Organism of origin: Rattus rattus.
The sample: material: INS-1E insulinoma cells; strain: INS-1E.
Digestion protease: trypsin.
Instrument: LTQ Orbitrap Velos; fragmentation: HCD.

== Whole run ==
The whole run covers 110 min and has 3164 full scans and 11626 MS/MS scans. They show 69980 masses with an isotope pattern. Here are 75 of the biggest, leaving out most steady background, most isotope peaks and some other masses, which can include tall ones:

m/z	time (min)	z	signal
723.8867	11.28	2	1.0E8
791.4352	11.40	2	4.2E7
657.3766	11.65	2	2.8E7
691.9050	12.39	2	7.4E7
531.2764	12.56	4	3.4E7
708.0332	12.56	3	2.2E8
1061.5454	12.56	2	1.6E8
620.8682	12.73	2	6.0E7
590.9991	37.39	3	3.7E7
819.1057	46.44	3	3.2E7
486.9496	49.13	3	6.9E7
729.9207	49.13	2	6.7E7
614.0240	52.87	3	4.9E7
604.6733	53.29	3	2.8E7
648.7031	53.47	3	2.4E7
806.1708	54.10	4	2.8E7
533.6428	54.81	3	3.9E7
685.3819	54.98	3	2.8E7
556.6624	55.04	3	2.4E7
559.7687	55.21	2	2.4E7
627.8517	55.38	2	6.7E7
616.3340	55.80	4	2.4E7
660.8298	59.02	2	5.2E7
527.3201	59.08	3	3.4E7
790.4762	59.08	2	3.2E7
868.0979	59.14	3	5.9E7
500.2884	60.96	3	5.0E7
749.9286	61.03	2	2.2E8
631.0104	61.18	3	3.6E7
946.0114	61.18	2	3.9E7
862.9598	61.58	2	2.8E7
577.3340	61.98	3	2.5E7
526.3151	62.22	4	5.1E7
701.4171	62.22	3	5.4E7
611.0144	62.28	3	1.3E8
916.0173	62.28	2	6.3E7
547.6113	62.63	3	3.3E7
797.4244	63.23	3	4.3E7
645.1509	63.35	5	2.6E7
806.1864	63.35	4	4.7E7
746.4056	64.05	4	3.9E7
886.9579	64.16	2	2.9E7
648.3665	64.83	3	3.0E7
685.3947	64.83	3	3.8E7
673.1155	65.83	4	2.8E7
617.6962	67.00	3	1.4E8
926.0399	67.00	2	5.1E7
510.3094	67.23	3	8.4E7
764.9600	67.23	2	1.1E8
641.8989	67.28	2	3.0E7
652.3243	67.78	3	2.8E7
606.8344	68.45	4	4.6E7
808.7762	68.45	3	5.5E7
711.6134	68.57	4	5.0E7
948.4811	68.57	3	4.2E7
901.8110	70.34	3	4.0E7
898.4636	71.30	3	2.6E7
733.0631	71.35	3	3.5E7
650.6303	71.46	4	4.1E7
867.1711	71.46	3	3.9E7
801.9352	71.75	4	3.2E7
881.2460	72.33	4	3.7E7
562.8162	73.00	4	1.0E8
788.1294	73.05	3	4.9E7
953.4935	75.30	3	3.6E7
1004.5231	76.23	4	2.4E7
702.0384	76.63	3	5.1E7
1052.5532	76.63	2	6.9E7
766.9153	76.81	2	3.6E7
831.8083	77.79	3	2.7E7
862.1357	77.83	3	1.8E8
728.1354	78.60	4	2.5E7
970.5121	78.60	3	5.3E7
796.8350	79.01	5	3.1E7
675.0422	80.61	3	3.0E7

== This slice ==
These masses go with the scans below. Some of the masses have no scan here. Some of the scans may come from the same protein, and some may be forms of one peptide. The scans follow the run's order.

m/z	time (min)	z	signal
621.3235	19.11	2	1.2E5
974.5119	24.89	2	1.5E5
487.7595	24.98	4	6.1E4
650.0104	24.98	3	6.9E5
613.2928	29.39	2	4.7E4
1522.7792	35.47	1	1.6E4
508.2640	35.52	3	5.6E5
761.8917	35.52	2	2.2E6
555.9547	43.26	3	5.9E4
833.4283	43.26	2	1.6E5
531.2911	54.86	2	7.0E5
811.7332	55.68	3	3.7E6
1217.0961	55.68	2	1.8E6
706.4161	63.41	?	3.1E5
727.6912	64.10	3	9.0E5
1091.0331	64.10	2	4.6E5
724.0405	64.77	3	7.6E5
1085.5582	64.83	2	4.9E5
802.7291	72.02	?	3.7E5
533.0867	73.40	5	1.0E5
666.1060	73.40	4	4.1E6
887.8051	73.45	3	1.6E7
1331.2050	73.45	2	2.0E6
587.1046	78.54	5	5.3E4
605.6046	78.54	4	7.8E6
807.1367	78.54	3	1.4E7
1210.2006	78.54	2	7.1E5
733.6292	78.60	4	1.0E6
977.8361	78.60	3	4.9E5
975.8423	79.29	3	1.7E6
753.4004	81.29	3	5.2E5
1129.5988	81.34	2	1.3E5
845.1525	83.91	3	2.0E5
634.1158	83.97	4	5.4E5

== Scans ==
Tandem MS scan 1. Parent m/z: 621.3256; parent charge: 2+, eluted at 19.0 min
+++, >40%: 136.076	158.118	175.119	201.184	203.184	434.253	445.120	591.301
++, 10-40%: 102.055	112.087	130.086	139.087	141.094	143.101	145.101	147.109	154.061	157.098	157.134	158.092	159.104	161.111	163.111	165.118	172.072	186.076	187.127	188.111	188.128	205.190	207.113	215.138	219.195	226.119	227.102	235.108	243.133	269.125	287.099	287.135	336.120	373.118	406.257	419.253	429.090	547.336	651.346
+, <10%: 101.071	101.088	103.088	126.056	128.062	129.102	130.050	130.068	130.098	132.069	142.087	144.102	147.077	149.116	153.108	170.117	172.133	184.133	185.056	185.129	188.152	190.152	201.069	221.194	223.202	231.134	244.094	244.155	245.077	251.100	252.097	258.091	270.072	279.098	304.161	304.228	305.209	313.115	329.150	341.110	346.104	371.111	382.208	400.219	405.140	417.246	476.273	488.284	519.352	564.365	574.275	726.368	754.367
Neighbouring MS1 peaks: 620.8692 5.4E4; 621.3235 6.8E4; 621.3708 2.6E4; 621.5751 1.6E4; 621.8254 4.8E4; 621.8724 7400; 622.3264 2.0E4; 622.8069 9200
Match: (itraq8)-NGDYALER
Probability: 99%
Source protein: Sarcosine dehydrogenase, mitochondrial (Sardh, Q64380, Rattus norvegicus)
Assignments: 102.055 [immonium E], 112.087 [immonium R-NH3], 136.076 [immonium Y], 158.092 [y1-NH3], 175.119 [y1], 287.135 [y2-NH3], 304.161 [y2], 305.209 [tag ion], 336.120 [internal-GDY], 400.219 [y3-NH3], 417.246 [y3], 419.253 [b1], 476.273 [b2], 488.284 [y4], 574.275 [b3-NH3], 591.301 [b3], 651.346 [y5], 726.368 [a4], 754.367 [b4]

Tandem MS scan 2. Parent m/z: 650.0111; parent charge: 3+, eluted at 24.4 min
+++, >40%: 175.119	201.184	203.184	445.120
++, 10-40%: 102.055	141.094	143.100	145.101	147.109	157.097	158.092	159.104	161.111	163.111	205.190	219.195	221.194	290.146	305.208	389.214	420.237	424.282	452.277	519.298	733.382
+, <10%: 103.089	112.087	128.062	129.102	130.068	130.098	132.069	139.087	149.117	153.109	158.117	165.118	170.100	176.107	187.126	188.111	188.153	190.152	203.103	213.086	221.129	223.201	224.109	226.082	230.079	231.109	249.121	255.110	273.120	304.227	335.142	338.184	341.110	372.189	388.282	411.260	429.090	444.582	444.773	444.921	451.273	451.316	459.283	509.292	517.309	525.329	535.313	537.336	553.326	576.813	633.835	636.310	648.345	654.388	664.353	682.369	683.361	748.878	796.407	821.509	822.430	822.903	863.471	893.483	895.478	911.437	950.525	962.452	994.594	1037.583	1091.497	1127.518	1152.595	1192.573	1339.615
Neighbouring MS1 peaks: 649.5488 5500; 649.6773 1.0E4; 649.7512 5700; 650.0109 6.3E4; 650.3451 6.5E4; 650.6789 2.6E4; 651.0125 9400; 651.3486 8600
Match: (itraq8)-FTENDSEK(itraq8)VDR
Probability: 99%
Source protein: Beta-catenin-like protein 1 (Ctnnbl1, Q4V8K2, Rattus norvegicus)
Assignments: 102.055 [immonium E], 112.087 [immonium R-NH3], 158.092 [y1-NH3], 175.119 [y1], 273.120 [y2-NH3], 290.146 [y2], 305.208 [tag ion], 372.189 [y3-NH3], 389.214 [y3], 411.260 [y4^2], 424.282 [a1], 452.277 [b1], 519.298 [y6^2], 525.329 [a2], 535.313 [b2-H2O], 553.326 [b2], 576.813 [y7^2], 633.835 [y8^2], 654.388 [a3], 664.353 [b3-H2O], 682.369 [b3], 683.361 [b3+i], 748.878 [y10^2], 796.407 [b4], 821.509 [y4], 911.437 [b5], 1037.583 [y6], 1127.518 [b7], 1152.595 [y7]

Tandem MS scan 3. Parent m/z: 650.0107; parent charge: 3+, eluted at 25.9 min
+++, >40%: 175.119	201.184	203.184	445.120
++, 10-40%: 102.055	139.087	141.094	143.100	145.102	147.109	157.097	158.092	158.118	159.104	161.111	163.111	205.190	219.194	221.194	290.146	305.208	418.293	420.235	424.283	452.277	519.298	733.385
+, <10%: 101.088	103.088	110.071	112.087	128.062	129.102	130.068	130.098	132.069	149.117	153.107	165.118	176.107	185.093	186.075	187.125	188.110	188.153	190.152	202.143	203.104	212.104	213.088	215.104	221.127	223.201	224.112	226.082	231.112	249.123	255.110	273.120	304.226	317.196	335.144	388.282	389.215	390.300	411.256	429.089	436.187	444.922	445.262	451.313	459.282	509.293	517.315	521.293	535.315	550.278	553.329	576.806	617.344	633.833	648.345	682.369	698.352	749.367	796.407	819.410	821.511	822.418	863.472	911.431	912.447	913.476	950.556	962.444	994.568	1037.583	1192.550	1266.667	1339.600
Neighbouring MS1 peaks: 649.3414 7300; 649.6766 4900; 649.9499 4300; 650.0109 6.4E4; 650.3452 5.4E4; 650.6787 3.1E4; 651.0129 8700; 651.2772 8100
Same precursor as scan 2. Shared peaks include scan 2's y2, y3, y4, y4^2, y6, y6^2, y7^2 and y8^2.
Match: (itraq8)-FTENDSEK(itraq8)VDR
Probability: 99%
Source protein: Beta-catenin-like protein 1 (Ctnnbl1, Q4V8K2, Rattus norvegicus)
Assignments: 102.055 [immonium E], 112.087 [immonium R-NH3], 158.092 [y1-NH3], 175.119 [y1], 273.120 [y2-NH3], 290.146 [y2], 305.208 [tag ion], 389.215 [y3], 411.256 [y4^2], 424.283 [a1], 452.277 [b1], 519.298 [y6^2], 535.315 [b2-H2O], 553.329 [b2], 576.806 [y7^2], 633.833 [y8^2], 682.369 [b3], 698.352 [y9^2], 796.407 [b4], 821.511 [y4], 911.431 [b5], 912.447 [b5+i], 950.556 [y5], 1037.583 [y6], 1266.667 [y8]

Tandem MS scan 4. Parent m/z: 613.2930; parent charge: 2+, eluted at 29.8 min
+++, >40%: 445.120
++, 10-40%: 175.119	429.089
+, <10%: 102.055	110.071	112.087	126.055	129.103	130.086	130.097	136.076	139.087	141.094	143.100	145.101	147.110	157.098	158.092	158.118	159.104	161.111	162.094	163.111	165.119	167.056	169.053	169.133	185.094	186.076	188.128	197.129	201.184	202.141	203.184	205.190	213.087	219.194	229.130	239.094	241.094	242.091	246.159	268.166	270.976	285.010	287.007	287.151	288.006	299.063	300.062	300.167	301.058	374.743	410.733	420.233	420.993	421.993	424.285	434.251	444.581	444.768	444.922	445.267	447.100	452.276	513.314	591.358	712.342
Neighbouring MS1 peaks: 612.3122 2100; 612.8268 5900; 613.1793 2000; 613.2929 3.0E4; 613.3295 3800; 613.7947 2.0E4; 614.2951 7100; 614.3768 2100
Match: no confident match

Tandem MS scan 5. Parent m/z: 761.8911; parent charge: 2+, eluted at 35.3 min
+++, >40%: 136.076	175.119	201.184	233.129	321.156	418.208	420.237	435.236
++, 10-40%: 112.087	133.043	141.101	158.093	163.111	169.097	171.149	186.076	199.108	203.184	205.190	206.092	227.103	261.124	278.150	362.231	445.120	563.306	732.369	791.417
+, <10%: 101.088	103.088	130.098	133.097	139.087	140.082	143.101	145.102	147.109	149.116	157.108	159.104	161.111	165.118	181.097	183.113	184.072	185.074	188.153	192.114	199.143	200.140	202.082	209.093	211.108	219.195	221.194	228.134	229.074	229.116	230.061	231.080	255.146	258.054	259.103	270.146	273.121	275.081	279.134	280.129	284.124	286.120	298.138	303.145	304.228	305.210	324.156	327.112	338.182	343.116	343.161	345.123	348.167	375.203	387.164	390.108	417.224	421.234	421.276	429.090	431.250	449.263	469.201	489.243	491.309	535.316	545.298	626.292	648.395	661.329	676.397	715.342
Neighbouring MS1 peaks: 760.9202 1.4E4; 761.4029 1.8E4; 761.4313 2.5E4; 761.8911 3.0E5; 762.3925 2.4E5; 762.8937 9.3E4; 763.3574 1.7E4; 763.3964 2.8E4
Match: (itraq8)-GSNLDAPEPYR
Probability: 99%
Source protein: DNA (cytosine-5)-methyltransferase 1 (Dnmt1, Q9Z330, Rattus norvegicus)
Assignments: 112.087 [immonium R-NH3], 136.076 [immonium Y], 157.108 [y1-H2O], 158.093 [y1-NH3], 175.119 [y1], 280.129 [internal-APE-H2O], 284.124 [internal-DAP], 298.138 [internal-APE], 305.210 [tag ion], 321.156 [y2-NH3], 324.156 [internal-PEP], 338.182 [y2], 343.161 [internal-NLD], 362.231 [b1], 417.224 [y3-H2O], 418.208 [y3-NH3], 421.276 [a2], 431.250 [b2-H2O], 435.236 [y3], 449.263 [b2], 535.316 [a3], 545.298 [b3-H2O], 563.306 [b3], 648.395 [a4], 661.329 [y5], 676.397 [b4], 715.342 [y6-NH3], 732.369 [y6], 791.417 [b5]

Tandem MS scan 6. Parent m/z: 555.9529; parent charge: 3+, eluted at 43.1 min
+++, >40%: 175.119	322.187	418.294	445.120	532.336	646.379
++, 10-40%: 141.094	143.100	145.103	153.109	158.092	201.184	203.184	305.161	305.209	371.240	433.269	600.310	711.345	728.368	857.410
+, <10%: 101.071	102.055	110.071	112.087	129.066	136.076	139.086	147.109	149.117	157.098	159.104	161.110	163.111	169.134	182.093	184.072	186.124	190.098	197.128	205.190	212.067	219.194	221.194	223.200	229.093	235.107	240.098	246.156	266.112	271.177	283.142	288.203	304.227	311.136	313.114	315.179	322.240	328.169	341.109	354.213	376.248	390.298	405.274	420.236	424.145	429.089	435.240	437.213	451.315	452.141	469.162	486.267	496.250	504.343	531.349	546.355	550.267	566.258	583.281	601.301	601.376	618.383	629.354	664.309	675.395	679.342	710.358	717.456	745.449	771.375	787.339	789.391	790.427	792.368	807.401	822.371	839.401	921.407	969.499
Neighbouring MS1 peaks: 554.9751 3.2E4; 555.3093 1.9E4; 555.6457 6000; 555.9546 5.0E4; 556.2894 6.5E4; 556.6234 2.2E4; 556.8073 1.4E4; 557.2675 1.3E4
Match: (itraq8)-INNVEQNDM(ox)LR
Probability: 99%
Source protein: Sodium/hydrogen exchanger (Slc9a7, A0ABK0LXD6, Rattus norvegicus)
Assignments: 101.071 [immonium Q], 102.055 [immonium E], 112.087 [immonium R-NH3], 158.092 [y1-NH3], 175.119 [y1], 271.177 [y2-NH3], 288.203 [y2], 305.209 [tag ion], 371.240 [y3-CH4SO], 390.298 [a1], 418.294 [b1], 435.240 [y3], 486.267 [y4-CH4SO], 504.343 [a2], 532.336 [b2], 550.267 [y4], 600.310 [y5-CH4SO], 618.383 [a3], 629.354 [b3-NH3], 646.379 [b3], 664.309 [y5], 717.456 [a4], 728.368 [y6-CH4SO], 745.449 [b4], 792.368 [y6], 857.410 [y7-CH4SO], 921.407 [y7]

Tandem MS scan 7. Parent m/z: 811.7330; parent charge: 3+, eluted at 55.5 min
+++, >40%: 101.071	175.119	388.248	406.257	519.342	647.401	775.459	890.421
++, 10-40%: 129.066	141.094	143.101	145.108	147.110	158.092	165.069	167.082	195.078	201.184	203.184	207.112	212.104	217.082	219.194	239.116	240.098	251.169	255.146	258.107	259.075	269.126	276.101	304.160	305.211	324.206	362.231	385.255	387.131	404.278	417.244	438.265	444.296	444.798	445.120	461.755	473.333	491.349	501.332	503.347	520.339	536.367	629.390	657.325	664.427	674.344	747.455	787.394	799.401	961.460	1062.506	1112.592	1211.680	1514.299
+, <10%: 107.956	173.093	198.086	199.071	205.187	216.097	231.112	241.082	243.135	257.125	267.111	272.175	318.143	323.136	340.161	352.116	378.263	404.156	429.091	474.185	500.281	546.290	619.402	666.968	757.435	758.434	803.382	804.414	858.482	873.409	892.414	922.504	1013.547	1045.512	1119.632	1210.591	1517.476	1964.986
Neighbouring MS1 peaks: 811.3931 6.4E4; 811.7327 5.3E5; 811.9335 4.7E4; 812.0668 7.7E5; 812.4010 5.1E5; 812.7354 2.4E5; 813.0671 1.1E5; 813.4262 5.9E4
Match: (itraq8)-TIQQM(ox)QSSFTASEQELER
Probability: 99%
Source protein: Kinectin 1 (Ktn1, A0A8I6A4W2, Rattus norvegicus)
Assignments: 101.071 [immonium Q], 158.092 [y1-NH3], 175.119 [y1], 304.160 [y2], 305.211 [tag ion], 378.263 [a1], 404.156 [internal-QQM(ox)], 406.257 [b1], 417.244 [y3], 474.185 [internal-SEQE], 491.349 [a2], 501.332 [b2-H2O], 519.342 [b2], 520.339 [b2+i], 546.290 [y4], 619.402 [a3], 629.390 [b3-H2O], 647.401 [b3], 657.325 [y5-NH3], 674.344 [y5], 747.455 [a4], 757.435 [b4-H2O], 758.434 [b4-NH3], 775.459 [b4], 803.382 [y6], 873.409 [y7-NH3], 890.421 [y7], 922.504 [b5], 961.460 [y8], 1062.506 [y9]

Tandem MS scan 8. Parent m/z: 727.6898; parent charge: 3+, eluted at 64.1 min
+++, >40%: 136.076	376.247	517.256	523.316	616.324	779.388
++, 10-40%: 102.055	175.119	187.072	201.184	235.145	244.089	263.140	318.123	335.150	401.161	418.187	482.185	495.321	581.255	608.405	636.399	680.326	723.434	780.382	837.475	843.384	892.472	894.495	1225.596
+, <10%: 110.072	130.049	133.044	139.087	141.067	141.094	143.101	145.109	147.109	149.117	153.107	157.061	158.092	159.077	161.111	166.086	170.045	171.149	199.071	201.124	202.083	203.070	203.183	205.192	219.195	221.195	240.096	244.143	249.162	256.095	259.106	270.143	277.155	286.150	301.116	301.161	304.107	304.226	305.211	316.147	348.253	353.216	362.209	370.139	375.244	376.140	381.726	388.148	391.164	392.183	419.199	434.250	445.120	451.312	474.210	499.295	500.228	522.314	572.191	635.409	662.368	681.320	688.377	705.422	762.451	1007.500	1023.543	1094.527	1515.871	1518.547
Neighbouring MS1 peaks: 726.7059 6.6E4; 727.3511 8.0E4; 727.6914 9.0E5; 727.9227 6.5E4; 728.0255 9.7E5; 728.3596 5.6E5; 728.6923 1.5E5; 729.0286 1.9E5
Match: (itraq8)-AFISGGGESDIYVVM(ox)C(cam)R
Probability: 99%
Source protein: Isobutyryl-CoA dehydrogenase, mitochondrial (Acad8, A0A8I5ZQL5, Rattus norvegicus)
Assignments: 102.055 [immonium E], 133.044 [immonium C(cam)], 136.076 [immonium Y], 158.092 [y1-NH3], 159.077 [internal-GE-CO], 175.119 [y1], 187.072 [internal-GE], 201.124 [internal-IS], 202.083 [internal-SGG], 203.070 [internal-SD], 235.145 [internal-YV-CO], 244.089 [internal-GGE], 249.162 [internal-IY-CO], 259.106 [internal-SGGG], 263.140 [internal-YV], 277.155 [internal-IY], 301.116 [internal-GGGE], 305.211 [tag ion], 316.147 [internal-SDI], 318.123 [y2-NH3], 335.150 [y2], 348.253 [a1], 362.209 [internal-YVV], 376.247 [b1], 392.183 [internal-DIY], 418.187 [y3-CH4SO], 482.185 [y3], 495.321 [a2], 517.256 [y4-CH4SO], 523.316 [b2], 581.255 [y4], 608.405 [a3], 616.324 [y5-CH4SO], 636.399 [b3], 680.326 [y5], 681.320 [y5+i], 705.422 [b4-H2O], 723.434 [b4], 762.451 [b5-H2O], 779.388 [y6-CH4SO], 780.382 [y6-CH4SO+i], 837.475 [b6], 843.384 [y6], 892.472 [y7-CH4SO], 894.495 [b7], 1007.500 [y8-CH4SO], 1023.543 [b8], 1094.527 [y9-CH4SO], 1225.596 [b10]

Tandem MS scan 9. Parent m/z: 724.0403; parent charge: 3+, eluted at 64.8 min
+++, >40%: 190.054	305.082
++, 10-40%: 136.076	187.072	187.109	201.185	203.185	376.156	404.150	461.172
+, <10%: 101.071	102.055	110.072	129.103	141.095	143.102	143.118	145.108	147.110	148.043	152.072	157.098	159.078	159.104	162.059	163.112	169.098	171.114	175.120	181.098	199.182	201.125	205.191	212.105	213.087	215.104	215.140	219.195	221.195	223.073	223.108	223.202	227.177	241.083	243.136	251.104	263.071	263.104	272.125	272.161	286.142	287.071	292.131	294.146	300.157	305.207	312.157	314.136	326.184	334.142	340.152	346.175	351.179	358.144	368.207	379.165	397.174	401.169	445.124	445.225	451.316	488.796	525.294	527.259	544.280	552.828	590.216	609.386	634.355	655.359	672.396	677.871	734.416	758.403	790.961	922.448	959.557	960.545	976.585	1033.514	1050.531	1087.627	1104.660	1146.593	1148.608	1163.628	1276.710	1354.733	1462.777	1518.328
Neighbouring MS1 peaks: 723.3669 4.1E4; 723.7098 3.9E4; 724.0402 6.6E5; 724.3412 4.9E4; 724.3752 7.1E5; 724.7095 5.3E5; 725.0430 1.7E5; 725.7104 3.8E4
Match: (ac)-M(ox)DVGELLSYQPNRGTK(itraq8)
Probability: 99%
Source protein: Beta-catenin-like protein 1 (Ctnnbl1, Q4V8K2, Rattus norvegicus)
Assignments: 101.071 [immonium Q], 102.055 [immonium E], 129.103 [internal-VG-CO], 136.076 [immonium Y], 157.098 [internal-VG], 159.078 [internal-GT], 162.059 [a1], 187.072 [internal-GE], 187.109 [internal-DV-CO], 190.054 [b1], 199.182 [internal-LL-CO], 201.125 [internal-LS], 212.105 [internal-PN], 215.104 [internal-DV], 215.140 [internal-EL-CO], 223.108 [internal-SY-CO], 227.177 [internal-LL], 241.083 [b2-CH4SO], 243.136 [internal-EL], 251.104 [internal-SY], 272.125 [internal-DVG], 286.142 [internal-VGE], 287.071 [b2-H2O], 292.131 [internal-YQ], 300.157 [internal-GEL], 305.082 [b2], 340.152 [b3-CH4SO], 368.207 [internal-PNR], 376.156 [a3], 379.165 [internal-SYQ], 397.174 [b4-CH4SO], 401.169 [internal-DVGE], 404.150 [b3], 451.316 [y1], 461.172 [b4], 488.796 [y6^2], 552.828 [y7^2], 590.216 [b5], 609.386 [y3], 634.355 [y8^2], 677.871 [y9^2], 734.416 [y10^2], 790.961 [y11^2], 959.557 [y6-NH3], 960.545 [y6-NH3+i], 976.585 [y6], 1087.627 [y7-NH3], 1104.660 [y7], 1354.733 [y9]

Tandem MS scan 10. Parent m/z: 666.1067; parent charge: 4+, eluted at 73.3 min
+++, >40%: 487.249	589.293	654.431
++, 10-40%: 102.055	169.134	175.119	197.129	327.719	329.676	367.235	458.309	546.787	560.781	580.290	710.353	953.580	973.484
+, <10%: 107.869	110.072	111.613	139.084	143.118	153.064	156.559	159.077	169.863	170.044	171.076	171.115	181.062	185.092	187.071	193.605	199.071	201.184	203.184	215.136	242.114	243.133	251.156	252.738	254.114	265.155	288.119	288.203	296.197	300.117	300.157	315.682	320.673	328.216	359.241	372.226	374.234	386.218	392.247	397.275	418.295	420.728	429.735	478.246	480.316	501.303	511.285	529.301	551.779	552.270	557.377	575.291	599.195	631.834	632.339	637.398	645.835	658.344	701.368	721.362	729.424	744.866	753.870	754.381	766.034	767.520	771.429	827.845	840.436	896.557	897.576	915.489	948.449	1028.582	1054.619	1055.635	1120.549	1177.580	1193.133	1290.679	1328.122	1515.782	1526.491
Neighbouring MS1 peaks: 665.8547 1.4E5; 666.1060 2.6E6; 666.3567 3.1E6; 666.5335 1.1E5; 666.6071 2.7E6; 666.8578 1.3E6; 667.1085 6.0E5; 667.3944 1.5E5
Match: (itraq8)-SHELSDFGLESTTGEIPVVAIR
Probability: 99%
Source protein: Protein disulfide-isomerase A3 (Pdia3, P11598, Rattus norvegicus)
Assignments: 102.055 [immonium E], 110.072 [immonium H], 143.118 [internal-GL-CO], 159.077 [internal-TG], 169.134 [internal-PV-CO], 171.115 [internal-GL], 175.119 [y1], 187.071 [internal-GE], 197.129 [internal-PV], 215.136 [internal-EL-CO], 243.133 [internal-EL], 265.155 [b2^2], 288.119 [internal-TGE], 288.203 [y2], 296.197 [internal-PVV], 300.157 [internal-GLE], 320.673 [b3-H2O^2], 327.719 [y6^2], 328.216 [y6^2+i], 329.676 [b3^2], 359.241 [y3], 367.235 [internal-PVVA], 386.218 [b4^2], 392.247 [b1], 420.728 [b5-H2O^2], 429.735 [b5^2], 458.309 [y4], 478.246 [b6-H2O^2], 480.316 [internal-PVVAI], 487.249 [b6^2], 501.303 [a2], 529.301 [b2], 551.779 [b7-H2O^2], 557.377 [y5], 560.781 [b7^2], 580.290 [b8-H2O^2], 589.293 [b8^2], 637.398 [y6-NH3], 645.835 [b9^2], 654.431 [y6], 658.344 [b3], 710.353 [b10^2], 744.866 [b11-H2O^2], 753.870 [b11^2], 754.381 [b11^2+i], 767.520 [y7], 771.429 [b4], 896.557 [y8], 953.580 [y9], 973.484 [b6], 1054.619 [y10], 1055.635 [y10+i], 1120.549 [b7], 1177.580 [b8], 1290.679 [b9]

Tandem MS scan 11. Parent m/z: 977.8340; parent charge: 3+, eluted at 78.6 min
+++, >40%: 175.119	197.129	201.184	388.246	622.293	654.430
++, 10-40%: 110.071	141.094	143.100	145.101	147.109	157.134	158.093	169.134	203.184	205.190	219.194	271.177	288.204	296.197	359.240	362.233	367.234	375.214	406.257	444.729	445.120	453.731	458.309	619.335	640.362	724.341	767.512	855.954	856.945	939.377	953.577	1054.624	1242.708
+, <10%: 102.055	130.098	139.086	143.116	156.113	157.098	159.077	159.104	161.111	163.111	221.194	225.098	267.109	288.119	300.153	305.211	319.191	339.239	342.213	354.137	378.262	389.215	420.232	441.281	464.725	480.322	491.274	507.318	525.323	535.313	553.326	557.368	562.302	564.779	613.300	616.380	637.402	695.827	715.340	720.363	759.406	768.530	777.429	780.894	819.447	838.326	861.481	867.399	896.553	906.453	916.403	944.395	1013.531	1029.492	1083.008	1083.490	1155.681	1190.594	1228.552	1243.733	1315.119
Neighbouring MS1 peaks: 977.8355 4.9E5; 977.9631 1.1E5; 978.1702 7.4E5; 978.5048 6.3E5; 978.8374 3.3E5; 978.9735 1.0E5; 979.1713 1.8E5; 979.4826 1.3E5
Relative to scan 10, the neutral mass is about 270.08 Da heavier. The peaks in common include scan 10's y3, y4, y5, y6, y7, y8, y9 and y10. Shifted by that mass, divided by the ion's charge: scan 10's b6^2 to 622.293 (b8^2 here), b7^2 to 695.827 (b9^2 here), b8^2 to 724.341 (b10^2 here), b9^2 to 780.894 (b11^2 here).
Match: (itraq8)-TFSHELSDFGLESTTGEIPVVAIR with a sodium ion in place of a proton (+21.982 Da) (unlocalised)
Probability: 90%
Source protein: Protein disulfide-isomerase A3 (Pdia3, P11598, Rattus norvegicus)
Assignments: 102.055 [immonium E], 110.071 [immonium H], 158.093 [y1-NH3], 159.077 [internal-TG], 169.134 [internal-PV-CO], 175.119 [y1], 197.129 [internal-PV], 225.098 [internal-SH], 267.109 [internal-HE], 271.177 [y2-NH3], 288.119 [internal-TGE], 288.204 [y2], 296.197 [internal-PVV], 300.153 [internal-GLE], 305.211 [tag ion], 342.213 [y3-NH3], 354.137 [internal-SHE], 359.240 [y3], 367.234 [internal-PVVA], 378.262 [a1], 389.215 [b4^2], 406.257 [b1], 441.281 [y4-NH3], 444.729 [b5-H2O^2], 453.731 [b5^2], 458.309 [y4], 480.322 [internal-PVVAI], 525.323 [a2], 535.313 [b2-H2O], 553.326 [b2], 557.368 [y5], 613.300 [b8-H2O^2], 622.293 [b8^2], 637.402 [y6-NH3], 640.362 [b3], 654.430 [y6], 695.827 [b9^2], 715.340 [b10-H2O^2], 724.341 [b10^2], 759.406 [b4-H2O], 767.512 [y7], 777.429 [b4], 780.894 [b11^2], 896.553 [y8], 906.453 [b5], 953.577 [y9], 1013.531 [y19^2], 1054.624 [y10], 1083.008 [b17^2], 1155.681 [y11], 1242.708 [y12]

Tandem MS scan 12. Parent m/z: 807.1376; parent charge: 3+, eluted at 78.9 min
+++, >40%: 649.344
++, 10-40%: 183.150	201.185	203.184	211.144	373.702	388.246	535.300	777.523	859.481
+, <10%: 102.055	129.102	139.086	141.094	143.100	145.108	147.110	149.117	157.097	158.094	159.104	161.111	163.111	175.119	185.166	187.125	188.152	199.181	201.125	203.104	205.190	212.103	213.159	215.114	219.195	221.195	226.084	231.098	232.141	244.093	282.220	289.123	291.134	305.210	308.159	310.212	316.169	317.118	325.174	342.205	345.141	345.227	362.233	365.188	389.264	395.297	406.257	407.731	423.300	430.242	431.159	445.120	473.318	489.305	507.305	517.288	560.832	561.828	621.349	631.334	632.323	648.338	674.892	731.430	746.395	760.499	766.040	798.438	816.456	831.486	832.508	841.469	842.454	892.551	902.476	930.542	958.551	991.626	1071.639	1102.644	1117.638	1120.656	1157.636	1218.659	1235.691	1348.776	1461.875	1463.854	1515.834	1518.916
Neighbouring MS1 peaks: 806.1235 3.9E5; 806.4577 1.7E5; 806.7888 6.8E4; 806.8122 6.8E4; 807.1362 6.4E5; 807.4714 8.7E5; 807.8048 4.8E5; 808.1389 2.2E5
Match: (itraq8)-TENPLVLIDEVDK(itraq8)IGR
Probability: 99%
Source protein: Lon protease homolog, mitochondrial (Lonp1, Q924S5, Rattus norvegicus)
Assignments: 102.055 [immonium E], 158.094 [y1-NH3], 175.119 [y1], 183.150 [internal-PL-CO], 185.166 [internal-LV-CO], 211.144 [internal-PL], 212.103 [internal-NP], 213.159 [internal-LV], 215.114 [y2-NH3], 226.084 [internal-EN-H2O], 232.141 [y2], 244.093 [internal-EN], 305.210 [tag ion], 310.212 [internal-PLV], 342.205 [internal-LID], 345.227 [y3], 389.264 [y4^2], 406.257 [b1], 423.300 [internal-PLVL], 507.305 [a2], 517.288 [b2-H2O], 535.300 [b2], 560.832 [y7^2], 621.349 [a3], 631.334 [b3-H2O], 632.323 [b3-NH3], 649.344 [b3], 674.892 [y9^2], 731.430 [y10^2], 746.395 [b4], 760.499 [y4-NH3], 777.523 [y4], 831.486 [a5], 841.469 [b5-H2O], 842.454 [b5-NH3], 859.481 [b5], 892.551 [y5], 958.551 [b6], 991.626 [y6], 1071.639 [b7], 1102.644 [y7-H2O], 1120.656 [y7], 1218.659 [y8-NH3], 1235.691 [y8], 1348.776 [y9], 1461.875 [y10]

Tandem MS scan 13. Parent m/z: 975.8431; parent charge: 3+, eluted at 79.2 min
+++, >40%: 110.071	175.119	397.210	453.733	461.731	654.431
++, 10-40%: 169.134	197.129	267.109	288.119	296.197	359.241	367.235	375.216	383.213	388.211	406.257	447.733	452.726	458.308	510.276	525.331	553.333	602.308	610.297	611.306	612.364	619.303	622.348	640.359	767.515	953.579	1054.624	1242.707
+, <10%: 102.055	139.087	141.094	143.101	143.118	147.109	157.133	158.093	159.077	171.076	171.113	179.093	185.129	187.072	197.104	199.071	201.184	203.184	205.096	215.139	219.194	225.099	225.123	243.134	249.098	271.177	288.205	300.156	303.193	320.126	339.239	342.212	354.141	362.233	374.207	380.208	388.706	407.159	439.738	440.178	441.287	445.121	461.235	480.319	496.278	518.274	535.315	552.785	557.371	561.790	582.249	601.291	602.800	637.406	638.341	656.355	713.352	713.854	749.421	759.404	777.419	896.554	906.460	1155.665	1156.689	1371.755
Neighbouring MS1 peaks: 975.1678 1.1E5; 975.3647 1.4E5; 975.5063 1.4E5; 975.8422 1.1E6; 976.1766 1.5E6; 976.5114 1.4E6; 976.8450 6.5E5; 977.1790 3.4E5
Match: no peptide assigned

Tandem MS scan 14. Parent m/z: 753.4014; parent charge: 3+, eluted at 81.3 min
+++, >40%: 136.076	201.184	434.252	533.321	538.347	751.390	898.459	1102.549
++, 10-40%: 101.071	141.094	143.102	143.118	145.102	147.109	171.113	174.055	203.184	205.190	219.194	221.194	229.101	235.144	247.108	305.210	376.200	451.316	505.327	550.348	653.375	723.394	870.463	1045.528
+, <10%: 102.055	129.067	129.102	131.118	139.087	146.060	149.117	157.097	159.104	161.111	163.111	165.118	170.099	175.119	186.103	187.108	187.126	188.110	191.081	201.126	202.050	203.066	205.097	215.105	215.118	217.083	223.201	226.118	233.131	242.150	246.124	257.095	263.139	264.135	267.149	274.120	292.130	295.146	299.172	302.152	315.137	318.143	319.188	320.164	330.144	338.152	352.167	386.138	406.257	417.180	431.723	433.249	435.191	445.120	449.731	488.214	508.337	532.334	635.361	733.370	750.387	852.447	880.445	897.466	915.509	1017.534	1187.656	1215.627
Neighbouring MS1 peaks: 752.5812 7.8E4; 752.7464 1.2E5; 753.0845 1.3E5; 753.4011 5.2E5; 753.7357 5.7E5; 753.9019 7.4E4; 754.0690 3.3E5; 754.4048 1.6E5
Match: (itraq8)-EVW(diox)FFGLQYVDSK(itraq8)
Probability: 90%
Source protein: Radixin (Rdx, Q5PQK5, Rattus norvegicus)
Assignments: 101.071 [immonium Q], 102.055 [immonium E], 136.076 [immonium Y], 143.118 [internal-GL-CO], 171.113 [internal-GL], 187.108 [internal-VD-CO], 203.066 [internal-DS], 205.097 [internal-FG], 215.105 [internal-VD], 235.144 [internal-YV-CO], 242.150 [internal-LQ], 263.139 [internal-YV], 264.135 [internal-QY-CO], 267.149 [internal-FF-CO], 292.130 [internal-QY], 295.146 [internal-FF], 299.172 [internal-GLQ], 305.210 [tag ion], 318.143 [internal-VW(diox)], 352.167 [internal-FFG], 406.257 [a1], 434.252 [b1], 451.316 [y1], 505.327 [a2], 533.321 [b2], 538.347 [y2], 635.361 [y3-H2O], 653.375 [y3], 723.394 [a3], 733.370 [b3-H2O], 751.390 [b3], 870.463 [a4], 880.445 [b4-H2O], 898.459 [b4], 915.509 [y5], 1017.534 [a5], 1045.528 [b5], 1102.549 [b6], 1215.627 [b7]

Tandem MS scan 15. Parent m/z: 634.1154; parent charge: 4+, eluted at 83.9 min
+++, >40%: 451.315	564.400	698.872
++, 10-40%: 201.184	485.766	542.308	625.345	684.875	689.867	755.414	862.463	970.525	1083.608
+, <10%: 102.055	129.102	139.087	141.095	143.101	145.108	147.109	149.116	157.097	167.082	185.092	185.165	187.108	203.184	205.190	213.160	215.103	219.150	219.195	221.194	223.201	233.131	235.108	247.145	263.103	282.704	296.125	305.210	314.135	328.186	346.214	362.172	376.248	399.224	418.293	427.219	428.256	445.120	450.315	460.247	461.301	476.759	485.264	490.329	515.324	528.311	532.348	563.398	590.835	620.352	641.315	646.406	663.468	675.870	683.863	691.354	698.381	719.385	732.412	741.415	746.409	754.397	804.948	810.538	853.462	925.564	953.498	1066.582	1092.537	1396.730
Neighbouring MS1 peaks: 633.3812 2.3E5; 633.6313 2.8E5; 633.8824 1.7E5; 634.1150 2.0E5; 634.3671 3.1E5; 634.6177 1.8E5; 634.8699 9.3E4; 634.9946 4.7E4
Match: (itraq8)-ARPPEDLPSEIVDFVLK(itraq8)
Probability: 99%
Source protein: Histone-lysine N-methyltransferase 2B (Kmt2b, A0A0G2K1E3, Rattus norvegicus)
Assignments: 102.055 [immonium E], 157.097 [internal-PS-CO], 167.082 [internal-PS-H2O], 185.092 [internal-PS], 185.165 [internal-IV-CO], 187.108 [internal-VD-CO], 213.160 [internal-IV], 215.103 [internal-VD], 219.150 [internal-FV-CO], 235.108 [internal-DF-CO], 247.145 [internal-FV], 263.103 [internal-DF], 282.704 [y2^2], 296.125 [internal-PSE-H2O], 305.210 [tag ion], 314.135 [internal-PSE], 328.186 [internal-IVD], 362.172 [internal-VDF], 376.248 [b1], 427.219 [internal-LPSE], 428.256 [b5^2], 451.315 [y1], 476.759 [b6-H2O^2], 485.766 [b6^2], 515.324 [b2-NH3], 532.348 [b2], 542.308 [b7^2], 564.400 [y2], 590.835 [b8^2], 625.345 [b9-H2O^2], 641.315 [internal-PSEIVD], 663.468 [y3], 689.867 [b10-H2O^2], 698.872 [b10^2], 746.409 [b11-H2O^2], 755.414 [b11^2], 804.948 [b12^2], 810.538 [y4], 853.462 [b13-H2O^2], 862.463 [b13^2], 925.564 [y5], 953.498 [b6-NH3], 970.525 [b6], 1066.582 [b7-NH3], 1083.608 [b7], 1396.730 [b10]

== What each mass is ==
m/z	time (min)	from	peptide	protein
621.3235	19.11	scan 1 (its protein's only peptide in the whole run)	(itraq8)-NGDYALER	Sardh (rests on one peptide)
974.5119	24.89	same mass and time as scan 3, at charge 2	(itraq8)-FTENDSEK(itraq8)VDR	Ctnnbl1
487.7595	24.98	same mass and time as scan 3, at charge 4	(itraq8)-FTENDSEK(itraq8)VDR	Ctnnbl1
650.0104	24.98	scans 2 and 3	(itraq8)-FTENDSEK(itraq8)VDR	Ctnnbl1
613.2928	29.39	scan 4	unlabelled	-
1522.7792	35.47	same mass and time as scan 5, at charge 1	(itraq8)-GSNLDAPEPYR	Dnmt1
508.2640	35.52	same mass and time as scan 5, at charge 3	(itraq8)-GSNLDAPEPYR	Dnmt1
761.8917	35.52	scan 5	(itraq8)-GSNLDAPEPYR	Dnmt1
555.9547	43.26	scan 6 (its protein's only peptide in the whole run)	(itraq8)-INNVEQNDM(ox)LR	Slc9a7 (rests on one peptide)
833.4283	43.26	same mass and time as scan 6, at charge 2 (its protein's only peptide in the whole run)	(itraq8)-INNVEQNDM(ox)LR	Slc9a7 (rests on one peptide)
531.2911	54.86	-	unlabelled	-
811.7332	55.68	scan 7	(itraq8)-TIQQM(ox)QSSFTASEQELER	Ktn1
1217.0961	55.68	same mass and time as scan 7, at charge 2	(itraq8)-TIQQM(ox)QSSFTASEQELER	Ktn1
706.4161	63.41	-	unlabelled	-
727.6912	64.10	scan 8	(itraq8)-AFISGGGESDIYVVM(ox)C(cam)R	Acad8
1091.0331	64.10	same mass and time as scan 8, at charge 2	(itraq8)-AFISGGGESDIYVVM(ox)C(cam)R	Acad8
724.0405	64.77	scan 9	(ac)-M(ox)DVGELLSYQPNRGTK(itraq8)	Ctnnbl1
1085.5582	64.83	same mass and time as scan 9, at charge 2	(ac)-M(ox)DVGELLSYQPNRGTK(itraq8)	Ctnnbl1
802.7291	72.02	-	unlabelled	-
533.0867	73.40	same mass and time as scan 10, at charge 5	(itraq8)-SHELSDFGLESTTGEIPVVAIR	Pdia3
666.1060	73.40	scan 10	(itraq8)-SHELSDFGLESTTGEIPVVAIR	Pdia3
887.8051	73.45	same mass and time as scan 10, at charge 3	(itraq8)-SHELSDFGLESTTGEIPVVAIR	Pdia3
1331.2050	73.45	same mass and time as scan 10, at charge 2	(itraq8)-SHELSDFGLESTTGEIPVVAIR	Pdia3
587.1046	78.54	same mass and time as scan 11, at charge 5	(itraq8)-TFSHELSDFGLESTTGEIPVVAIR plus a sodium ion in place of a proton (+21.982 Da), site not determined	Pdia3
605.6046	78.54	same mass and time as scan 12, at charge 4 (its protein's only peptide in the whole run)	(itraq8)-TENPLVLIDEVDK(itraq8)IGR	Lonp1 (rests on one peptide)
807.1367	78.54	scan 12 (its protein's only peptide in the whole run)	(itraq8)-TENPLVLIDEVDK(itraq8)IGR	Lonp1 (rests on one peptide)
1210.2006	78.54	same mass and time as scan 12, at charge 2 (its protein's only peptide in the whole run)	(itraq8)-TENPLVLIDEVDK(itraq8)IGR	Lonp1 (rests on one peptide)
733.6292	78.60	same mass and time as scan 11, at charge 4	(itraq8)-TFSHELSDFGLESTTGEIPVVAIR and a sodium ion in place of a proton (+21.982 Da), position not fixed by the fragments	Pdia3
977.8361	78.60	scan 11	(itraq8)-TFSHELSDFGLESTTGEIPVVAIR with a sodium ion in place of a proton (+21.982 Da); the site is not settled	Pdia3
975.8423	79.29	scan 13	unlabelled	-
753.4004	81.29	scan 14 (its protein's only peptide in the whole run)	(itraq8)-EVW(diox)FFGLQYVDSK(itraq8)	Rdx (rests on one peptide)
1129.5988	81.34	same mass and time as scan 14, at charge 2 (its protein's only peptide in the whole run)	(itraq8)-EVW(diox)FFGLQYVDSK(itraq8)	Rdx (rests on one peptide)
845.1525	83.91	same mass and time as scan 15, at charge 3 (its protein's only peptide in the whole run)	(itraq8)-ARPPEDLPSEIVDFVLK(itraq8)	Kmt2b (rests on one peptide)
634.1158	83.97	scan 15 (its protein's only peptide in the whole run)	(itraq8)-ARPPEDLPSEIVDFVLK(itraq8)	Kmt2b (rests on one peptide)

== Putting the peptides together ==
- Scans 2, 3 and 9: 2 peptides of Beta-catenin-like protein 1 (Ctnnbl1, Q4V8K2, Rattus norvegicus). These scans cover residues 1-16 and 430-440 of its 563 residues.
- Scans 10 and 11: 2 peptides of Protein disulfide-isomerase A3 (Pdia3, P11598, Rattus norvegicus). These scans cover residues 306-329 of its 505 residues.